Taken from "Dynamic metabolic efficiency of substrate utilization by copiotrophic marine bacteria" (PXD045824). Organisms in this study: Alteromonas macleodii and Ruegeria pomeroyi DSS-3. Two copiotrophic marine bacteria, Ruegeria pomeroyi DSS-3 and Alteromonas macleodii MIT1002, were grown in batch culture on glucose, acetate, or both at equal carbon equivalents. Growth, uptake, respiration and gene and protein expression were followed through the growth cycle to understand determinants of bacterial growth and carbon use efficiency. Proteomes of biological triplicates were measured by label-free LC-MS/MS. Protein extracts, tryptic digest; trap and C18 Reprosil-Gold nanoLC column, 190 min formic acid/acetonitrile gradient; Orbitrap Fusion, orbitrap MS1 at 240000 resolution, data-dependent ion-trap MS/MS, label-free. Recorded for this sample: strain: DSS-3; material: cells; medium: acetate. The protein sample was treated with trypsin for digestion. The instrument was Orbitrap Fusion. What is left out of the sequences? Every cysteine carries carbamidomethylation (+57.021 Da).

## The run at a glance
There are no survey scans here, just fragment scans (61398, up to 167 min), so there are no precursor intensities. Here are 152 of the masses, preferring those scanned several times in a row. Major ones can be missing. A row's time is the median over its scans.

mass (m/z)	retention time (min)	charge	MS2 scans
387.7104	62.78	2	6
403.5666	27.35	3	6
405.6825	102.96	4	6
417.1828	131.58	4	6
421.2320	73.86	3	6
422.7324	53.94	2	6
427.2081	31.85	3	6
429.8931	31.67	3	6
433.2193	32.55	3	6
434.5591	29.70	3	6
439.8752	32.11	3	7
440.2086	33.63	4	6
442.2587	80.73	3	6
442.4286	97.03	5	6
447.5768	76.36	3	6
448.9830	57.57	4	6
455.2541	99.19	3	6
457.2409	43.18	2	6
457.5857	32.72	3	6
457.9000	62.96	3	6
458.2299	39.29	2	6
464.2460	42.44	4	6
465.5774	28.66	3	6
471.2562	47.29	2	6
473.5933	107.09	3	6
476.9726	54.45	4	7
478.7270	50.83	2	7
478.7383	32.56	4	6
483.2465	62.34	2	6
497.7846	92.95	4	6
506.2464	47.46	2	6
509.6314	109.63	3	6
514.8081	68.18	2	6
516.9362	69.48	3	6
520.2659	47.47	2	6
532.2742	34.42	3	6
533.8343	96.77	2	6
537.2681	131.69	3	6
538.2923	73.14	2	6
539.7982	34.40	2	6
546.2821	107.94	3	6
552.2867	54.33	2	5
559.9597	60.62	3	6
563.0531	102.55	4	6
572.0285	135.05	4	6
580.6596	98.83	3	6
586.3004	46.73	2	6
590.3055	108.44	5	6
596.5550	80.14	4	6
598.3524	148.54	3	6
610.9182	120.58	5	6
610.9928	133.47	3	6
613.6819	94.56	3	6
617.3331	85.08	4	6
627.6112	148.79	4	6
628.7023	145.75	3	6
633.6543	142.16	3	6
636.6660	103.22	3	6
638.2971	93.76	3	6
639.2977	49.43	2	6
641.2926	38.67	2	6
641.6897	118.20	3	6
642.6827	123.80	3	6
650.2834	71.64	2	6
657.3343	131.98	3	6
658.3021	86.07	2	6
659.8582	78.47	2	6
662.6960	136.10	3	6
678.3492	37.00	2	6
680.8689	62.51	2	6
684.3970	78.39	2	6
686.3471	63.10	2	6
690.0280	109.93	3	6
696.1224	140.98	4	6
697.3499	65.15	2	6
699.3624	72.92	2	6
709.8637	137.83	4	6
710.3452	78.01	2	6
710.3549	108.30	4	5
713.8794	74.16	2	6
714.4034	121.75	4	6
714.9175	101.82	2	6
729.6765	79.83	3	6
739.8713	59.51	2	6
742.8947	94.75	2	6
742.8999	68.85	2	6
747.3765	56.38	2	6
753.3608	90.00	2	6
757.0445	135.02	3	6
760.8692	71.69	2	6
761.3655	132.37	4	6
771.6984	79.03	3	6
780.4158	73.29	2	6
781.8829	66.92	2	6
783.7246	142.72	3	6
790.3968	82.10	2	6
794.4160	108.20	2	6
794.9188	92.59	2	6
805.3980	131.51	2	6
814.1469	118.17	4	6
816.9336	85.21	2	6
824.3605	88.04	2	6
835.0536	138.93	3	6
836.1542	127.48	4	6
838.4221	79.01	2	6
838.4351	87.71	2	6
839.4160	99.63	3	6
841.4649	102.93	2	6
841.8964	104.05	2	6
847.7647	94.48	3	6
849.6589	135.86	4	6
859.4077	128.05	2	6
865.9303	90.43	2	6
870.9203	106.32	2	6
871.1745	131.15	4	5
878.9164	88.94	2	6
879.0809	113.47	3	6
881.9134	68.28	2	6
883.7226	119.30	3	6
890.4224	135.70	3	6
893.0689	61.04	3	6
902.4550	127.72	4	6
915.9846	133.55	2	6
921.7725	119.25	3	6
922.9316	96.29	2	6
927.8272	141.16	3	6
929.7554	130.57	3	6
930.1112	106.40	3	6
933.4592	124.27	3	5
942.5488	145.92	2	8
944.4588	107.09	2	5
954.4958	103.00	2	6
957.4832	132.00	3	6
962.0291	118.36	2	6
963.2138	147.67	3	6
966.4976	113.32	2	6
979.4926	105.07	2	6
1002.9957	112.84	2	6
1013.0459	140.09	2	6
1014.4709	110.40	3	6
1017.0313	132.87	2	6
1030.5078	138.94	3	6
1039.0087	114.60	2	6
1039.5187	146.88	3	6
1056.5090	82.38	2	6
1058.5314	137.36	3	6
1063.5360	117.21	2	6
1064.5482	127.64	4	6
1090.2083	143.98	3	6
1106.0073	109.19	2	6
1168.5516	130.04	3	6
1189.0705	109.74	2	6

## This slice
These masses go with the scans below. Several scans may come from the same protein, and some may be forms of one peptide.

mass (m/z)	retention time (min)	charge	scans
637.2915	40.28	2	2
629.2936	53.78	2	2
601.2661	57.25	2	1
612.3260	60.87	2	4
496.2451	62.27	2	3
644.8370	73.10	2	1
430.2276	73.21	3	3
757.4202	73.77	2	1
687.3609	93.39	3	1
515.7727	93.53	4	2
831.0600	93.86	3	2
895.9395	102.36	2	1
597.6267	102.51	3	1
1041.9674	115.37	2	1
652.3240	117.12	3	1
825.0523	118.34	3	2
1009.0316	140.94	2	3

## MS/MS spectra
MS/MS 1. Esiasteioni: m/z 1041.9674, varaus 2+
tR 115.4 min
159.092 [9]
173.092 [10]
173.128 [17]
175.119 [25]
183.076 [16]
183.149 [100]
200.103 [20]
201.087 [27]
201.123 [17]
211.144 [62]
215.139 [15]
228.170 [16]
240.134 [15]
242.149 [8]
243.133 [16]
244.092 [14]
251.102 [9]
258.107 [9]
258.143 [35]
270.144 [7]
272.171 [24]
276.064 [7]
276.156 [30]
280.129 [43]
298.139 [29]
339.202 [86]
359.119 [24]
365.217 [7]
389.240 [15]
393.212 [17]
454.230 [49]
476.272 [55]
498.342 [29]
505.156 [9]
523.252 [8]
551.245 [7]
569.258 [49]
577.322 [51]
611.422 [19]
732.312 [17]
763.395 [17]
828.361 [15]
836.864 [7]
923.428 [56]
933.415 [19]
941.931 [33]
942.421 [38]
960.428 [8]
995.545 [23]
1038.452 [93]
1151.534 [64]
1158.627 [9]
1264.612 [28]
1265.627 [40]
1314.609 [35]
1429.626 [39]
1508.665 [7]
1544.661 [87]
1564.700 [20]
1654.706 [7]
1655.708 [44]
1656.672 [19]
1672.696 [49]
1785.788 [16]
Matched peaks: y2 +EK at 276.156, y3 +L at 389.240, y4 +S at 476.272, y5 +T at 577.322, y6 +W at 763.395, y7 +C at 923.428, y8 +D at 1038.452, y9 +I at 1151.534, y10 +Y at 1314.609, y11 +D at 1429.626, y12 +D at 1544.661, y13 +Q at 1672.696, y13 2+ at 836.864, y14 +L at 1785.788, y15 2+ +P at 941.931, b2 +EA at 201.087, b3 +P at 298.139, y2-H2O at 258.143, y13-H2O at 1654.706, y13-NH3 at 1655.708, y13-NH3 2+ at 828.361, y15-NH3 2+ at 933.415, b2-H2O at 183.076, b3-H2O at 280.129, b4-H2O at 393.212, a2 at 173.092, a3 at 270.144, SL-CO internal at 173.128, PL-CO internal at 183.149, SL internal at 201.123, PL internal at 211.144, LE-CO internal at 215.139, LQ internal at 242.149, LE internal at 243.133, QD internal at 244.092, DC internal at 276.064, PLQ internal at 339.202, QDD internal at 359.119, PLQD internal at 454.230, PLQDD internal at 569.258, imm. W at 159.092
Shortlist:
- EAPLQDDYIDCWTSLEK: 99%
Source protein: Homogentisate 1,2-dioxygenase (hmgA, Q5LVL4)

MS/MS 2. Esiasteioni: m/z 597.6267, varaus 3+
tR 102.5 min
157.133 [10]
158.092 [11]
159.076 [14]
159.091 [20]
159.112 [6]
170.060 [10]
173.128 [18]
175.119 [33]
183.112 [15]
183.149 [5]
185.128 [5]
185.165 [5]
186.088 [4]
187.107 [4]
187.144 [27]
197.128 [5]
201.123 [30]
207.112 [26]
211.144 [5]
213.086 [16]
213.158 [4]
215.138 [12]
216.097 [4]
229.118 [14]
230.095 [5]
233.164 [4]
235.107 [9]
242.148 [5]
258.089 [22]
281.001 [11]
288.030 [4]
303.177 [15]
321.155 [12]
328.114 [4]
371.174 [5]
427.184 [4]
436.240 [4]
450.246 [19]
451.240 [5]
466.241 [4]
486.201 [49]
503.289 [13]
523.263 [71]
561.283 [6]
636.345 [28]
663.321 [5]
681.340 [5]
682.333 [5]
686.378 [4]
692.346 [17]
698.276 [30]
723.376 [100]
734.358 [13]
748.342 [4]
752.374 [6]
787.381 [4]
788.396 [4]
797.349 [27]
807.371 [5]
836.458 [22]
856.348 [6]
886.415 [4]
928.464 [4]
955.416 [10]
Matched peaks: y1 +R at 175.119, y3 +QY at 466.241, y4 +G at 523.263, y5 +L at 636.345, y6 +S at 723.376, y7 +I at 836.458, b2 +SA at 159.076, b8 at 856.348, b9 +V at 955.416, y1-NH3 at 158.092, y2-NH3 at 321.155, DPD internal at 328.114, PCI internal at 371.174, DPDV internal at 427.184, PCID internal at 486.201, PCIDPD internal at 698.276
Shortlist:
- SAPCIDPDVISLGQYR: 99%
Source protein: Homogentisate 1,2-dioxygenase (hmgA, Q5LVL4)

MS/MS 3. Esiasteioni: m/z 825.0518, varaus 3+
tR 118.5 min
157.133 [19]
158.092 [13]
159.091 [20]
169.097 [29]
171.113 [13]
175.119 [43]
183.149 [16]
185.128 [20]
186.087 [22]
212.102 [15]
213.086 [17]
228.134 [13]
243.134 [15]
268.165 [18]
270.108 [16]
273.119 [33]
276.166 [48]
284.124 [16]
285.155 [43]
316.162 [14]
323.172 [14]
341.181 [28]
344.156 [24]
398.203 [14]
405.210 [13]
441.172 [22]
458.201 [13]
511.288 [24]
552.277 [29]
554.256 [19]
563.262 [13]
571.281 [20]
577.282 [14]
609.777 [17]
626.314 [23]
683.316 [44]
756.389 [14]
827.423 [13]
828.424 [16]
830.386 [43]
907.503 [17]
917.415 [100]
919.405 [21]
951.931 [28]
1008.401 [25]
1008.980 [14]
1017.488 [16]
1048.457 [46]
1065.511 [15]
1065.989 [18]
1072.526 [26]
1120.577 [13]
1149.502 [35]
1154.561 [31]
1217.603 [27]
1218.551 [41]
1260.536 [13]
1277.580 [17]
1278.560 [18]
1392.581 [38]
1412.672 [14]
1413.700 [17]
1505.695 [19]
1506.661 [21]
Matched peaks: y1 +R at 175.119, y2 +T at 276.166, y3 +E at 405.210, y4 +F at 552.277, y5 +M at 683.316, y6 +F at 830.386, y7 +S at 917.415, y8 +M at 1048.457, y9 +T at 1149.502, y10 +Q at 1277.580, y11 +D at 1392.581, y16 2+ at 951.931, y18 2+ +NL at 1065.511, b3 +ASN at 273.119, b4 +A at 344.156, b5 +N at 458.201, b6 +L at 571.281, y1-NH3 at 158.092, y10-NH3 at 1260.536, b5-NH3 at 441.172, b6-NH3 at 554.256, a4 at 316.162, LG internal at 171.113, NA internal at 186.087, PD internal at 213.086, NL internal at 228.134, LGP internal at 268.165, GPD internal at 270.108, NLG internal at 285.155, PDK internal at 341.181, GPDK internal at 398.203
Shortlist:
- ASNANLGPDKLDQTMSFMFETR: 99%
Source protein: Homogentisate 1,2-dioxygenase (hmgA, Q5LVL4)

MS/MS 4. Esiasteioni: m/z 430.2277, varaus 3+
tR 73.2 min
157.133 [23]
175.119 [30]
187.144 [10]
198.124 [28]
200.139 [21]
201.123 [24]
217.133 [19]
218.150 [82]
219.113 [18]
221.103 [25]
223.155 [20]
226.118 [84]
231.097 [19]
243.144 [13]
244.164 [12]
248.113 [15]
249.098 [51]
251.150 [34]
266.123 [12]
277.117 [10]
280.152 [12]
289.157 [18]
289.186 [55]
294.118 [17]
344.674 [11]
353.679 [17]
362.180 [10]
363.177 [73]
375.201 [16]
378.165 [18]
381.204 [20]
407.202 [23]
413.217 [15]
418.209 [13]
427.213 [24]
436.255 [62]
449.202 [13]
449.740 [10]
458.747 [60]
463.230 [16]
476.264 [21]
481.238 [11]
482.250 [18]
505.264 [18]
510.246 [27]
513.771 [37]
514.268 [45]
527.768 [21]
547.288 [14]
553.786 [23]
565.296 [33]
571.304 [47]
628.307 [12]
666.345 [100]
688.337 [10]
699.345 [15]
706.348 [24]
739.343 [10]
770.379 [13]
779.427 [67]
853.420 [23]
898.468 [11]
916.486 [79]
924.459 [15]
Matched peaks: y2 +AK at 218.150, y3 +A at 289.186, y4 +F at 436.255, y5 +E at 565.296, y6 +T at 666.345, y7 +L at 779.427, y8 +H at 916.486, y8 2+ at 458.747, y10 2+ +PQ at 571.304, y10 3+ at 381.204, b4 at 510.246, b7 +LTE at 853.420, b7 2+ at 427.213, y2-H2O at 200.139, y2-NH3 at 201.123, y5-H2O at 547.288, y8-H2O at 898.468, y8-H2O 2+ at 449.740, y9-H2O 2+ at 513.771, y9-NH3 2+ at 514.268, b7-H2O 2+ at 418.209, a2 at 217.133, a4 at 482.250, PQ-CO internal at 198.124, FA internal at 219.113, HL-CO internal at 223.155, PQ internal at 226.118, TE internal at 231.097, HL internal at 251.150, QH internal at 266.123, EF internal at 277.117, PQH internal at 363.177, TEF internal at 378.165, TEFA internal at 449.202, PQHL internal at 476.264, HLTE internal at 481.238, PQHLTE internal at 706.348
Shortlist:
- FPQHLTEFAAK: 99%
Source protein: Homogentisate 1,2-dioxygenase (hmgA, Q5LVL4)

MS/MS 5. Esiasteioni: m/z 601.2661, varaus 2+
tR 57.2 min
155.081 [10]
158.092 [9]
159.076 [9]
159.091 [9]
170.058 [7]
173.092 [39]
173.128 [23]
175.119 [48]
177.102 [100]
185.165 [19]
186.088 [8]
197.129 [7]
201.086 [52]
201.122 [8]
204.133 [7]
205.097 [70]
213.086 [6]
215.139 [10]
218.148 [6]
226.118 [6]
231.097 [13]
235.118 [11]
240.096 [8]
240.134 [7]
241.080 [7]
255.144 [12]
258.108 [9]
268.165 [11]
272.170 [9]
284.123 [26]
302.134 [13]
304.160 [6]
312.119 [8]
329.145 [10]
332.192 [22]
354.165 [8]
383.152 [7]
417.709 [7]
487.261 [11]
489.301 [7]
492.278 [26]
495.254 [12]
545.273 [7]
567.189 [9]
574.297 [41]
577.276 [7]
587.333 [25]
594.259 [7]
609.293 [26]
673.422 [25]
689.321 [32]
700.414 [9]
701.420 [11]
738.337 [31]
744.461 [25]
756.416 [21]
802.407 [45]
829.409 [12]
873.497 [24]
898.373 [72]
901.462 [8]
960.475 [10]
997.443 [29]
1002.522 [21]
Matched peaks: y3 +GQK at 332.192, y4 +Y at 495.254, y5 +N at 609.293, y6 +E at 738.337, y7 +C at 898.373, y8 +V at 997.443, b2 +GF at 205.097, b3 +V at 304.160, a2 at 177.102, CENY internal at 567.189
Shortlist:
- GFVCENYGQK: 99%
Source protein: Homogentisate 1,2-dioxygenase (hmgA, Q5LVL4)
Likely also present: AEQEAAITAVAK [z=2] - b2 at 201.086, y2 at 218.148, b3 at 329.145, y5 at 489.301, y7 at 673.422, y8 at 744.461, y9 at 873.497

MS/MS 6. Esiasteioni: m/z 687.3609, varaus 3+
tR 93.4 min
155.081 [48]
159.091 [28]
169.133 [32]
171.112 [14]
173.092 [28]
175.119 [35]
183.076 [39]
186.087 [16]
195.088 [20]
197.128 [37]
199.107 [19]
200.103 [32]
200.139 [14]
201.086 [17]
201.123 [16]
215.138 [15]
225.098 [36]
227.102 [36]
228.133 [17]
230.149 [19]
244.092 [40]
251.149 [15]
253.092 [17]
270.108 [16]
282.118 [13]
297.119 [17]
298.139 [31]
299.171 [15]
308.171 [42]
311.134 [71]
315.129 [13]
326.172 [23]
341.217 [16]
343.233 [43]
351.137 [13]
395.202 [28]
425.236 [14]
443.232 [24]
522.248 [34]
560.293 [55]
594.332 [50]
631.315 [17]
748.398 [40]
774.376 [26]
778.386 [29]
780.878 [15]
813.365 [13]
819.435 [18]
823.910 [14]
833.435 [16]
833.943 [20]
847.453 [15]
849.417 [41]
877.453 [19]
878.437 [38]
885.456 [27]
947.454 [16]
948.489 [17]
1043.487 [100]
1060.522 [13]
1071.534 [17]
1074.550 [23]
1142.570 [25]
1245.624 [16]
Matched peaks: y3 +PVK at 343.233, y7 at 748.398, y8 +H at 885.456, y8 2+ at 443.232, y9 +W at 1071.534, y10 +A at 1142.570, y15 2+ at 833.435, b2 +IG at 171.112, b3 +H at 308.171, b4 +S at 395.202, b8 at 819.435, b15 2+ at 823.910, GHS internal at 282.118, PLD internal at 326.172, PLDV internal at 425.236, imm. W at 159.091, y15 2+ isotope at 833.943
Shortlist:
- IGHSPLDVVAWHGNYAPVK: 99%
Source protein: Homogentisate 1,2-dioxygenase (hmgA, Q5LVL4)

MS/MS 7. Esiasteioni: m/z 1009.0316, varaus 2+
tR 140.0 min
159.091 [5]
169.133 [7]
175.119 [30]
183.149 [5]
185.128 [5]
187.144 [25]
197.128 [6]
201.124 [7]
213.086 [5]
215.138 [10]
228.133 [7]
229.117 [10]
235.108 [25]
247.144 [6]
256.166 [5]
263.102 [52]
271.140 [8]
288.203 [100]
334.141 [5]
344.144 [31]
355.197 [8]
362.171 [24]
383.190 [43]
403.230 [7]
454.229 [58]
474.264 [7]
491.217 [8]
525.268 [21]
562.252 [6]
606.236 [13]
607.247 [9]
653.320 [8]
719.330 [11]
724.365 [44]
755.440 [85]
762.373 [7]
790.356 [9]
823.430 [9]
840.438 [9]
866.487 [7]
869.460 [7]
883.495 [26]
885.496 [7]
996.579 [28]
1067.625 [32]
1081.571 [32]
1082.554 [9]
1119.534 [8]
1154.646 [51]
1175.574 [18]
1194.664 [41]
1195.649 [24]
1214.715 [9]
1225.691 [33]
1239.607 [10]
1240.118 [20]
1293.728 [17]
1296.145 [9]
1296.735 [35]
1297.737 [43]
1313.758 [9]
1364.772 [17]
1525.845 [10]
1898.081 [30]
Matched peaks: no ion series assigned
Shortlist: unknown

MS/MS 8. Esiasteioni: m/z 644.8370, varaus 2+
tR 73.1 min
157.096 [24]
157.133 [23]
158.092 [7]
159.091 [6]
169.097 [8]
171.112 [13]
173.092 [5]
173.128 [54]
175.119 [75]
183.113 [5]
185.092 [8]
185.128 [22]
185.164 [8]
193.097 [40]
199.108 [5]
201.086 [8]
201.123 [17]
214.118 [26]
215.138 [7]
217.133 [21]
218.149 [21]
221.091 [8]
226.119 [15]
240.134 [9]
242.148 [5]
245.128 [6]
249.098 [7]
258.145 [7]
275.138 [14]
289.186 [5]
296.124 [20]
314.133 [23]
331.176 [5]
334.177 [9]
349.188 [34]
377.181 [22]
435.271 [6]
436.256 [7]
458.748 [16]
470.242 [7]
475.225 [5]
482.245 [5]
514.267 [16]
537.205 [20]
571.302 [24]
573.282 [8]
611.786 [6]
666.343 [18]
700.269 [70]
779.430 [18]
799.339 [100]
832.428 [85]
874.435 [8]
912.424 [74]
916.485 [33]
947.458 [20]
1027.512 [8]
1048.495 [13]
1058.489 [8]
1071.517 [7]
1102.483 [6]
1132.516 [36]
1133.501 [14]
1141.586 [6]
The same neutral mass as scan 4, in a different charge state and at about the same time. The peaks in common include that scan's y2, y3, y4, y6, y7, y8, y8 2+ and y10 2+.
Matched peaks: y2 +AK at 218.149, y3 +A at 289.186, y4 +F at 436.256, y6 +TE at 666.343, y7 +L at 779.430, y8 +H at 916.485, y8 2+ at 458.748, y10 +PQ at 1141.586, y10 2+ at 571.302, b2 +FP at 245.128, b9 at 1071.517, y2-NH3 at 201.123, y9-NH3 at 1027.512, y9-NH3 2+ at 514.267, a2 at 217.133
Shortlist:
- FPQHLTEFAAK: 99%
Source protein: Homogentisate 1,2-dioxygenase (hmgA, Q5LVL4)

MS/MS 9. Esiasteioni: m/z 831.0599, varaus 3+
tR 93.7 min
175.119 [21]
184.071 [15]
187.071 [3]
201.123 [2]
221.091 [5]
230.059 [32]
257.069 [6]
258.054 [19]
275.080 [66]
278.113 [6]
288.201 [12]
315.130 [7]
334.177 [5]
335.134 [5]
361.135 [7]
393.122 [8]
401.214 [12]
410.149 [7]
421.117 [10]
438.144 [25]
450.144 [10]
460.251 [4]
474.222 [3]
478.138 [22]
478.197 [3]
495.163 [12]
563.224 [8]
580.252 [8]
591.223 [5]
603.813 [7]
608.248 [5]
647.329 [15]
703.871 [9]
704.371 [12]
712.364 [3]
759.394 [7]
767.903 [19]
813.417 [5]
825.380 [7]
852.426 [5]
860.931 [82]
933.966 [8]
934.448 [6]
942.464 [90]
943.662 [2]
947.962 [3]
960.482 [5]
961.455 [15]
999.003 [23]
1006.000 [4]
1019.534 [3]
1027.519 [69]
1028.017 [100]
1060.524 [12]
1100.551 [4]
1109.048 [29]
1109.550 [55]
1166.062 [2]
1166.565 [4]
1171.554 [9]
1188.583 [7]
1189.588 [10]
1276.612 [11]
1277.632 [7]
Matched peaks: y1 +R at 175.119, y3 +PE at 401.214, y11 2+ at 603.813, y12 2+ +S at 647.329, y13 2+ +L at 703.871, y14 2+ +Q at 767.903, y16 2+ +GE at 860.931, y17 2+ +Y at 942.464, y18 2+ +L at 999.003, y19 2+ +G at 1027.519, y20 2+ +Y at 1109.048, y21 2+ +N at 1166.062, b2 +CN at 275.080, b3 +Y at 438.144, b4 +G at 495.163, b5 +L at 608.248, y7-NH3 at 813.417, y8-NH3 at 960.482, y11-NH3 at 1189.588, y14-NH3 2+ at 759.394, y16-NH3 2+ at 852.426, b2-H2O at 257.069, b2-NH3 at 258.054, b3-NH3 at 421.117, b4-NH3 at 478.138, b5-NH3 at 591.223, a3 at 410.149, a5 at 580.252, precursor-NH3 3+ at 825.380, GE internal at 187.071, LS internal at 201.123, YG internal at 221.091, NY internal at 278.113, GEQ internal at 315.130, YGL internal at 334.177, NYG internal at 335.134, y13 2+ isotope at 704.371, y19 2+ isotope at 1028.017, y20 2+ isotope at 1109.550, y21 2+ isotope at 1166.565
Shortlist:
- CNYGLYGEQLSGTAFTATRPER: 99%
Source protein: Homogentisate 1,2-dioxygenase (hmgA, Q5LVL4)
Likely also present: TSGDIQVEGSVEGDIR [z=2] - y2 at 288.201, b4 at 361.135, y4 at 460.251, b5 at 474.222, y9 at 961.455, y10 at 1060.524, y11 at 1188.583

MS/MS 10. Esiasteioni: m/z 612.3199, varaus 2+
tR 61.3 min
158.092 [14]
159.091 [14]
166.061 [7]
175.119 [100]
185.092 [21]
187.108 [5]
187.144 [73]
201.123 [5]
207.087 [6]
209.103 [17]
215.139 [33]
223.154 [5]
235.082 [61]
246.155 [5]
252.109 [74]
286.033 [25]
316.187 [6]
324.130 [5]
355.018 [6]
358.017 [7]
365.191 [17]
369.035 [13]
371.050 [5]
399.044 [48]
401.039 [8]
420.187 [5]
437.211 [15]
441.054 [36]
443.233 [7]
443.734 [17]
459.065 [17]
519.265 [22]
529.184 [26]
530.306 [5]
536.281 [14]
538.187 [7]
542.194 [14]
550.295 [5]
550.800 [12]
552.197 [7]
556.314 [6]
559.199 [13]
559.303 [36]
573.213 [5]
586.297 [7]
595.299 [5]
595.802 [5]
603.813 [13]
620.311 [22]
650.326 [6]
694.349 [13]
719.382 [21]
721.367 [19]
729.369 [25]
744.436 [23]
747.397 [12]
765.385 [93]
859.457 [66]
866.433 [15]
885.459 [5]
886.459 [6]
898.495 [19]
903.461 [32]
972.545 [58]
Matched peaks: no ion series assigned
Shortlist: unassigned
Seems to contain ions of: NHIDTLNGLAR [z=2] - y1 at 175.119, y2 at 246.155, b2 at 252.109, b3 at 365.191, y5 at 530.306, b6 at 694.349, y7 at 744.436, y9 at 972.545

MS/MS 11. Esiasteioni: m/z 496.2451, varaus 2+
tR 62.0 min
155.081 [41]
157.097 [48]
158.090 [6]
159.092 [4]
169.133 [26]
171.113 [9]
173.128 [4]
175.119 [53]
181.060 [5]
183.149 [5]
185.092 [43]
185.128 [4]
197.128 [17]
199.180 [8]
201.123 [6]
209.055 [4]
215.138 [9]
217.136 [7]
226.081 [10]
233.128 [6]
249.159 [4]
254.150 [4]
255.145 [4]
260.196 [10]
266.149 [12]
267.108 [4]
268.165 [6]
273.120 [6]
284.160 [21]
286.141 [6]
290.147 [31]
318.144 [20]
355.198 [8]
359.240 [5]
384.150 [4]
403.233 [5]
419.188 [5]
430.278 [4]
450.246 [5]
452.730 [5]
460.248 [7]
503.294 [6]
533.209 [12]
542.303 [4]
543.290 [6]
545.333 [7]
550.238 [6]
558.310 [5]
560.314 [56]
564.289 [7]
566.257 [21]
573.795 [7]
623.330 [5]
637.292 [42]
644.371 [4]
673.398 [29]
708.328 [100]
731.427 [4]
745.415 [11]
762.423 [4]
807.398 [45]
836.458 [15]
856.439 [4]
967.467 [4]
Matched peaks: y1 +R at 175.119, y2 +D at 290.147, y3 +E at 419.188, y4 +F at 566.257, y5 +A at 637.292, y6 +A at 708.328, y7 +V at 807.398, y8 2+ +P at 452.730, b2 +SP at 185.092, b3 +V at 284.160, b4 +A at 355.198, y1-NH3 at 158.090, y2-NH3 at 273.120, b3-H2O at 266.149, a2 at 157.097, PV-CO internal at 169.133, VA internal at 171.113, PV internal at 197.128, PVA internal at 268.165
Shortlist:
- SPVAAFEDR: 99%
Source protein: Homogentisate 1,2-dioxygenase (hmgA, Q5LVL4)

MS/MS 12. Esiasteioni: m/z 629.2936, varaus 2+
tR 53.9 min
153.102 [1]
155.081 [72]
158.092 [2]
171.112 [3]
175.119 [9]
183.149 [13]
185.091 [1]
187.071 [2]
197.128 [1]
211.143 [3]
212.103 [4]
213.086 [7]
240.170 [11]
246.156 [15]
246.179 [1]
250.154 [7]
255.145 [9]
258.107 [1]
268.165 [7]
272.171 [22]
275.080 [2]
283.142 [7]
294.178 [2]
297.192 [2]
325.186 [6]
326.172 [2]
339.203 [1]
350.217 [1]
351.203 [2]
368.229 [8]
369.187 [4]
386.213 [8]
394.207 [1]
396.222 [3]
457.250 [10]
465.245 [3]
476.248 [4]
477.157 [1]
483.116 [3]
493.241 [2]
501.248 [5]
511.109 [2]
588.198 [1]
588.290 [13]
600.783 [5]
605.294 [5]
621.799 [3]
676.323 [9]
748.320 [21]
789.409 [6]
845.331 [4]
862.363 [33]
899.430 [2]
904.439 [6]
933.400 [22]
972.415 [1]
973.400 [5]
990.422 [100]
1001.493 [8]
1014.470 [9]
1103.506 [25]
Matched peaks: y1 +R at 175.119, y2 +P at 272.171, y3 +N at 386.213, y4 +A at 457.250, y5 +M at 588.290, y6 +C at 748.320, y7 +N at 862.363, y8 +A at 933.400, y9 +G at 990.422, y10 +I at 1103.506, y11 2+ +P at 600.783, b2 +GP at 155.081, b3 +I at 268.165, b4 +G at 325.186, b5 +A at 396.222, y1-NH3 at 158.092, y2-NH3 at 255.145, y3-NH3 at 369.187, y7-NH3 at 845.331, y9-NH3 at 973.400, b3-H2O at 250.154, b6-NH3 at 493.241, a3 at 240.170, a4 at 297.192, a5 at 368.229, IG internal at 171.112, PI-CO internal at 183.149, PI internal at 211.143, NP internal at 212.103, NC internal at 275.080, ANP internal at 283.142, PIGA internal at 339.203, ANCM internal at 477.157
Shortlist:
- GPIGANCMANPR: 99%
Source protein: Homogentisate 1,2-dioxygenase (hmgA, Q5LVL4)

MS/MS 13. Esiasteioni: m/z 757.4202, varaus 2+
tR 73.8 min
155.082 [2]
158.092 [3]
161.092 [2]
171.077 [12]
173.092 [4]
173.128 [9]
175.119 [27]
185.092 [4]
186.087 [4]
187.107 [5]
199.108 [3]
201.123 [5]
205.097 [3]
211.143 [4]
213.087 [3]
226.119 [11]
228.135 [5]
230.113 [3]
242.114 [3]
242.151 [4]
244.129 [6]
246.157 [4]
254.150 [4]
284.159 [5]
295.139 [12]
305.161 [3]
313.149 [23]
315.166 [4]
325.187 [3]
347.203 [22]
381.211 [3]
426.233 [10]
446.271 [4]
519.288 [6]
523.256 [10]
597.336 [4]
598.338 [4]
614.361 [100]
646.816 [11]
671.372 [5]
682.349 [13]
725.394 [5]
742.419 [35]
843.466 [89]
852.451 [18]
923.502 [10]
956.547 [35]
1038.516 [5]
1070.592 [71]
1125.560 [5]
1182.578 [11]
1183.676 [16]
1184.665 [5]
Matched peaks: y1 +R at 175.119, y2 +A at 246.157, y3 +T at 347.203, y4 +V at 446.271, y6 +PA at 614.361, y7 +Q at 742.419, y8 +T at 843.466, y9 +L at 956.547, y10 +N at 1070.592, y11 +L at 1183.676, b3 +AAT at 244.129, b7 at 671.372, y1-NH3 at 158.092, y6-NH3 at 597.336, y7-NH3 at 725.394, b3-H2O at 226.119, b4-H2O at 313.149, b5-H2O at 426.233, AT-H2O internal at 155.082, AT internal at 173.092, SL-CO internal at 173.128, SL internal at 201.123, LN internal at 228.135, TQ internal at 230.113, SLN internal at 315.166
Shortlist:
- AATSLNLTQPAVTAR: 99%
Source protein: Transcriptional regulator, LysR family (SPO1110, Q5LUE4)

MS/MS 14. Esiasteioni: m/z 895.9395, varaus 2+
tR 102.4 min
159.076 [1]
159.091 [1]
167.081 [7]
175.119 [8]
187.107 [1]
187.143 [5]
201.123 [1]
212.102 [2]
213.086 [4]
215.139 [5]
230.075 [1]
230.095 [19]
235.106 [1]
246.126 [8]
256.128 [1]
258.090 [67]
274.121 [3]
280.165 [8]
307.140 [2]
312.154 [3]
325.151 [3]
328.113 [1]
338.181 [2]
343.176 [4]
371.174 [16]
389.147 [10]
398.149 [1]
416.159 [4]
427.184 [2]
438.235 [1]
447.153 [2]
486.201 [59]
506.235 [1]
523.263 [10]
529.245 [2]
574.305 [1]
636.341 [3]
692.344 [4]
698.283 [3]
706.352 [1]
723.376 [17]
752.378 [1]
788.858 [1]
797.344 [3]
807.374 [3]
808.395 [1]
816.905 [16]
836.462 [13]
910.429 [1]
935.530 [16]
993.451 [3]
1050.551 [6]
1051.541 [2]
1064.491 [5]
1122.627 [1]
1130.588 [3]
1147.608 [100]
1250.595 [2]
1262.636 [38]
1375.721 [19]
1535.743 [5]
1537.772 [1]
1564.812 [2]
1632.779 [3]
The same neutral mass as scan 2, in a different charge state and at about the same time. The peaks in common include that scan's b2, y1, y4, y5, y6 and y7.
Matched peaks: y1 +R at 175.119, y2 +Y at 338.181, y4 +GQ at 523.263, y5 +L at 636.341, y6 +S at 723.376, y7 +I at 836.462, y8 +V at 935.530, y9 +D at 1050.551, y10 +P at 1147.608, y10 2+ at 574.305, y11 +D at 1262.636, y12 +I at 1375.721, y13 +C at 1535.743, y14 2+ +P at 816.905, b2 +SA at 159.076, b3 +P at 256.128, b4 +C at 416.159, b5 +I at 529.245, y4-NH3 at 506.235, y6-NH3 at 706.352, y10-NH3 at 1130.588, y14-NH3 2+ at 808.395, b4-H2O at 398.149, b12-H2O at 1250.595, IS internal at 201.123, DP internal at 213.086, PC-CO internal at 230.095, CI-CO internal at 246.126, PC internal at 258.090, CI internal at 274.121, PDV internal at 312.154, DPD internal at 328.113, PCI internal at 371.174, CID internal at 389.147, DPDV internal at 427.184, PCID internal at 486.201, PCIDPD internal at 698.283
Shortlist:
- SAPCIDPDVISLGQYR: 99%
Source protein: Homogentisate 1,2-dioxygenase (hmgA, Q5LVL4)

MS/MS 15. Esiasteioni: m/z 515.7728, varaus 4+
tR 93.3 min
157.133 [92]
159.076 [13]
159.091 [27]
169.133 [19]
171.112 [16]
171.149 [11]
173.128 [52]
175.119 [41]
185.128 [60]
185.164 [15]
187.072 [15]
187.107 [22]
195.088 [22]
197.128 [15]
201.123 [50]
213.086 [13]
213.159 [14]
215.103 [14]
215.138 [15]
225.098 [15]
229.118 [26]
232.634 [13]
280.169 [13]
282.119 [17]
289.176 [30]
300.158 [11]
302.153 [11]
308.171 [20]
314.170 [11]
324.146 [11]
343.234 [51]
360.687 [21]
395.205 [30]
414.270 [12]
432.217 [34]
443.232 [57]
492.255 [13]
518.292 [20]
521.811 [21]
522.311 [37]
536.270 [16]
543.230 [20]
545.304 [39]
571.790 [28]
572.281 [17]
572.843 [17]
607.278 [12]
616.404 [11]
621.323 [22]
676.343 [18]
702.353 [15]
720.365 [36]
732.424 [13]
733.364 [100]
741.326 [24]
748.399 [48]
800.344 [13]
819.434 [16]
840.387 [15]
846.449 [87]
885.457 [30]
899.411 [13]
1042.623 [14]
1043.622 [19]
Same neutral mass as scan 6, at another charge and at about the same time. The peaks in common include scan 6's b2, b3, b4, b8, y3, y7, y8 and y8 2+.
Matched peaks: y3 +PVK at 343.234, y4 +A at 414.270, y7 +GNY at 748.399, y8 +H at 885.457, y8 2+ at 443.232, y9 2+ +W at 536.270, y10 2+ +A at 571.790, y11 2+ +V at 621.323, b2 +IG at 171.112, b3 +H at 308.171, b4 +S at 395.205, b5 +P at 492.255, b7 +LD at 720.365, b7 2+ at 360.687, b8 +V at 819.434, b7-H2O at 702.353, b13-H2O 2+ at 676.343, b14-H2O 2+ at 733.364, GHS internal at 282.119, DVV internal at 314.170, imm. W at 159.091
Shortlist:
- IGHSPLDVVAWHGNYAPVK: 99%
Source protein: Homogentisate 1,2-dioxygenase (hmgA, Q5LVL4)

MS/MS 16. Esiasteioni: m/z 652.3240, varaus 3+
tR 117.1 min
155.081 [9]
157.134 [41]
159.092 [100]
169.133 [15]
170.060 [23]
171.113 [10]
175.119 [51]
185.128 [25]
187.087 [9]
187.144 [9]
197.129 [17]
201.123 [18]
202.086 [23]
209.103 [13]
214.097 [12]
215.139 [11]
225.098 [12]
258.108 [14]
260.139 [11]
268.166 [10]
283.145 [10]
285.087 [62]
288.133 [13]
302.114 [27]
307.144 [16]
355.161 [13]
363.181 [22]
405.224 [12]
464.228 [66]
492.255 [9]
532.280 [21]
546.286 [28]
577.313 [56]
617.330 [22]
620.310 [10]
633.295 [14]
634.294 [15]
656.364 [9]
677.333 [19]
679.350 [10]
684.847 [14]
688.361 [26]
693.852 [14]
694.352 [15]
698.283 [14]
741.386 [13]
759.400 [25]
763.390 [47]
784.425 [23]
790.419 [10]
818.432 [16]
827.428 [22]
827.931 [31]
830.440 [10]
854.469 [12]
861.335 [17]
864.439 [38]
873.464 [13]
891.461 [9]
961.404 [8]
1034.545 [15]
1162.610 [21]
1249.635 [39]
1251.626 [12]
Matched peaks: y1 +R at 175.119, y3 +GM at 363.181, y4 +T at 464.228, y5 +L at 577.313, y6 +W at 763.390, y7 +T at 864.439, y9 +GL at 1034.545, y11 +GA at 1162.610, y12 +S at 1249.635, y13 2+ +H at 693.852, y16 2+ +PVA at 827.428, b2 +WD at 302.114, y13-H2O 2+ at 684.847, y16-H2O 2+ at 818.432, PV-CO internal at 169.133, VA internal at 171.113, LT-CO internal at 187.144, PV internal at 197.129, AH internal at 209.103, LT internal at 215.139, HS internal at 225.098, TW-CO internal at 260.139, PVA internal at 268.166, TW internal at 288.133, PVAH internal at 405.224, PVAHS internal at 492.255, imm. W at 159.092, y13 2+ isotope at 694.352, y16 2+ isotope at 827.931
Shortlist:
- WDPVAHSGAGLTWLTGMR: 99%
Source protein: Homogentisate 1,2-dioxygenase (hmgA, Q5LVL4)

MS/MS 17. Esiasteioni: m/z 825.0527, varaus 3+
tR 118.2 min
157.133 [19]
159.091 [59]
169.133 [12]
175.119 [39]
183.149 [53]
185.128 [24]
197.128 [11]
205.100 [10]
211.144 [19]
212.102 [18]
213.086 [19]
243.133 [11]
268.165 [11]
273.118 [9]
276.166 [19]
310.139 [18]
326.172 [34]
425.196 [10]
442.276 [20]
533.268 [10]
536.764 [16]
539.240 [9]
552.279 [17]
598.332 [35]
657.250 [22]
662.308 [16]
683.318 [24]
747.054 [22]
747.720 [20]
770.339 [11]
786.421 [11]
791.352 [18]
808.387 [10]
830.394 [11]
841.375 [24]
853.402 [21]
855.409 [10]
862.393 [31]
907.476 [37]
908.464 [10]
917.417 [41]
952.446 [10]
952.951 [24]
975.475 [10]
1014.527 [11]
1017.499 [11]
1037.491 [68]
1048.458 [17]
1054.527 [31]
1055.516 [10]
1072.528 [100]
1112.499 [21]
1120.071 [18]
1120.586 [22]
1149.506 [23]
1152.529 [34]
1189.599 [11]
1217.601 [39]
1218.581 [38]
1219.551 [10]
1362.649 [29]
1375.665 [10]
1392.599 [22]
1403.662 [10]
Same precursor as scan 3 and at about the same time. Shared peaks include scan 3's y2, y4, y5, y6, y7, y8, y9 and y11.
Matched peaks: y1 +R at 175.119, y2 +T at 276.166, y4 +FE at 552.279, y5 +M at 683.318, y6 +F at 830.394, y7 +S at 917.417, y8 +M at 1048.458, y9 +T at 1149.506, y11 +DQ at 1392.599, b3 +ASN at 273.118, y13-H2O 2+ at 808.387, b18-H2O 2+ at 952.446
Shortlist:
- ASNANLGPDKLDQTMSFMFETR: 90%
Source protein: Homogentisate 1,2-dioxygenase (hmgA, Q5LVL4)

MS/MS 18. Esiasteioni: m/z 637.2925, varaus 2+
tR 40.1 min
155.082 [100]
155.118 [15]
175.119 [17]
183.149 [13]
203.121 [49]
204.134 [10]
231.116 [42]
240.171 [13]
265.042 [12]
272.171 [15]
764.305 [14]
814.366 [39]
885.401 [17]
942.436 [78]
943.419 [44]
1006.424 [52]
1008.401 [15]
Relative to scan 12, this peptide measures about 16.00 Da heavier. Shared peaks include that scan's b2, y1 and y2. Moved by the same mass: scan 12's y6 to 764.305, y9 to 1006.424.
Matched peaks: y1 +R at 175.119, y2 +P at 272.171, y6 at 764.305, y9 +GAN at 1006.424, b2 +GP at 155.082, y7-CH4SO at 814.366, y8-CH4SO at 885.401, a3 at 240.171
Shortlist:
- GPIGANCM[+15.9949]ANPR: 90%
Source protein: Homogentisate 1,2-dioxygenase (hmgA, Q5LVL4)

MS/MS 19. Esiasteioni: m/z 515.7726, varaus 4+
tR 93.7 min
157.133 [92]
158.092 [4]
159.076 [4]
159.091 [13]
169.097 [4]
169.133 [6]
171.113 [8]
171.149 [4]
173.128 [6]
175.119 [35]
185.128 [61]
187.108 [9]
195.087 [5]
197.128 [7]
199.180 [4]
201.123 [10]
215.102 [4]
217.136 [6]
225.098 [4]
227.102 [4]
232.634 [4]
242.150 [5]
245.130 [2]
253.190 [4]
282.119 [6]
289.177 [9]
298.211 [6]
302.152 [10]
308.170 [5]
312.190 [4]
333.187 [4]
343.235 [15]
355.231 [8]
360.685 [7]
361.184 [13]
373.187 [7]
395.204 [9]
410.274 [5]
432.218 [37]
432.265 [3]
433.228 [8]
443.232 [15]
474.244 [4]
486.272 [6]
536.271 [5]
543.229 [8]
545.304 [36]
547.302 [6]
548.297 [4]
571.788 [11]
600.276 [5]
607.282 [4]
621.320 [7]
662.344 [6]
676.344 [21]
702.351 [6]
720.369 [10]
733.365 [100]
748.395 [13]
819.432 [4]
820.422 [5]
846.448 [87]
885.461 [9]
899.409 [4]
The same neutral mass as scan 6, at another charge and at about the same time. Recurring here: scan 6's b2, b3, b4, b8, y3, y7, y8 and y8 2+.
Matched peaks: y3 +PVK at 343.235, y7 at 748.395, y8 +H at 885.461, y8 2+ at 443.232, y9 2+ +W at 536.271, y10 2+ +A at 571.788, y11 2+ +V at 621.320, b2 +IG at 171.113, b3 +H at 308.170, b4 +S at 395.204, b7 +PLD at 720.369, b7 2+ at 360.685, b8 +V at 819.432, y12-NH3 2+ at 662.344, b5-H2O at 474.244, b7-H2O at 702.351, b10-H2O 2+ at 486.272, b13-H2O 2+ at 676.344, b14-H2O 2+ at 733.365, GHS internal at 282.119, imm. W at 159.091
Shortlist:
- IGHSPLDVVAWHGNYAPVK: 99%
Source protein: Homogentisate 1,2-dioxygenase (hmgA, Q5LVL4)

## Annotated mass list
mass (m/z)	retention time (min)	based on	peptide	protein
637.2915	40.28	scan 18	GPIGANCM[+15.9949]ANPR	hmgA
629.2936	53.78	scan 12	GPIGANCMANPR	hmgA
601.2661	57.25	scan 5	GFVCENYGQK	hmgA
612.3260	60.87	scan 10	not assigned	-
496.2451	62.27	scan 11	SPVAAFEDR	hmgA
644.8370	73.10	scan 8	FPQHLTEFAAK	hmgA
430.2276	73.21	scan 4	FPQHLTEFAAK	hmgA
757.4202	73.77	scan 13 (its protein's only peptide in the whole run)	AATSLNLTQPAVTAR	Transcriptional regulator, LysR family (Q5LUE4) (rests on one peptide)
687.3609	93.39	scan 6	IGHSPLDVVAWHGNYAPVK	hmgA
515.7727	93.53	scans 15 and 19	IGHSPLDVVAWHGNYAPVK	hmgA
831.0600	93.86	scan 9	CNYGLYGEQLSGTAFTATRPER	hmgA
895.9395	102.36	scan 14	SAPCIDPDVISLGQYR	hmgA
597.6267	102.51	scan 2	SAPCIDPDVISLGQYR	hmgA
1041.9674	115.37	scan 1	EAPLQDDYIDCWTSLEK	hmgA
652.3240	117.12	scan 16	WDPVAHSGAGLTWLTGMR	hmgA
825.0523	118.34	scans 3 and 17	ASNANLGPDKLDQTMSFMFETR	hmgA
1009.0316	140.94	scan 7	not assigned	-

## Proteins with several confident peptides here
- Scans 1, 2, 3, 4, 5, 6, 8, 9, 11, 12, 14, 15, 16, 17, 18 and 19: 10 peptides of Homogentisate 1,2-dioxygenase (hmgA, Q5LVL4). These scans cover residues 50-71, 97-130, 212-221, 228-239, 243-251, 270-288 and 393-442 of its 451 residues.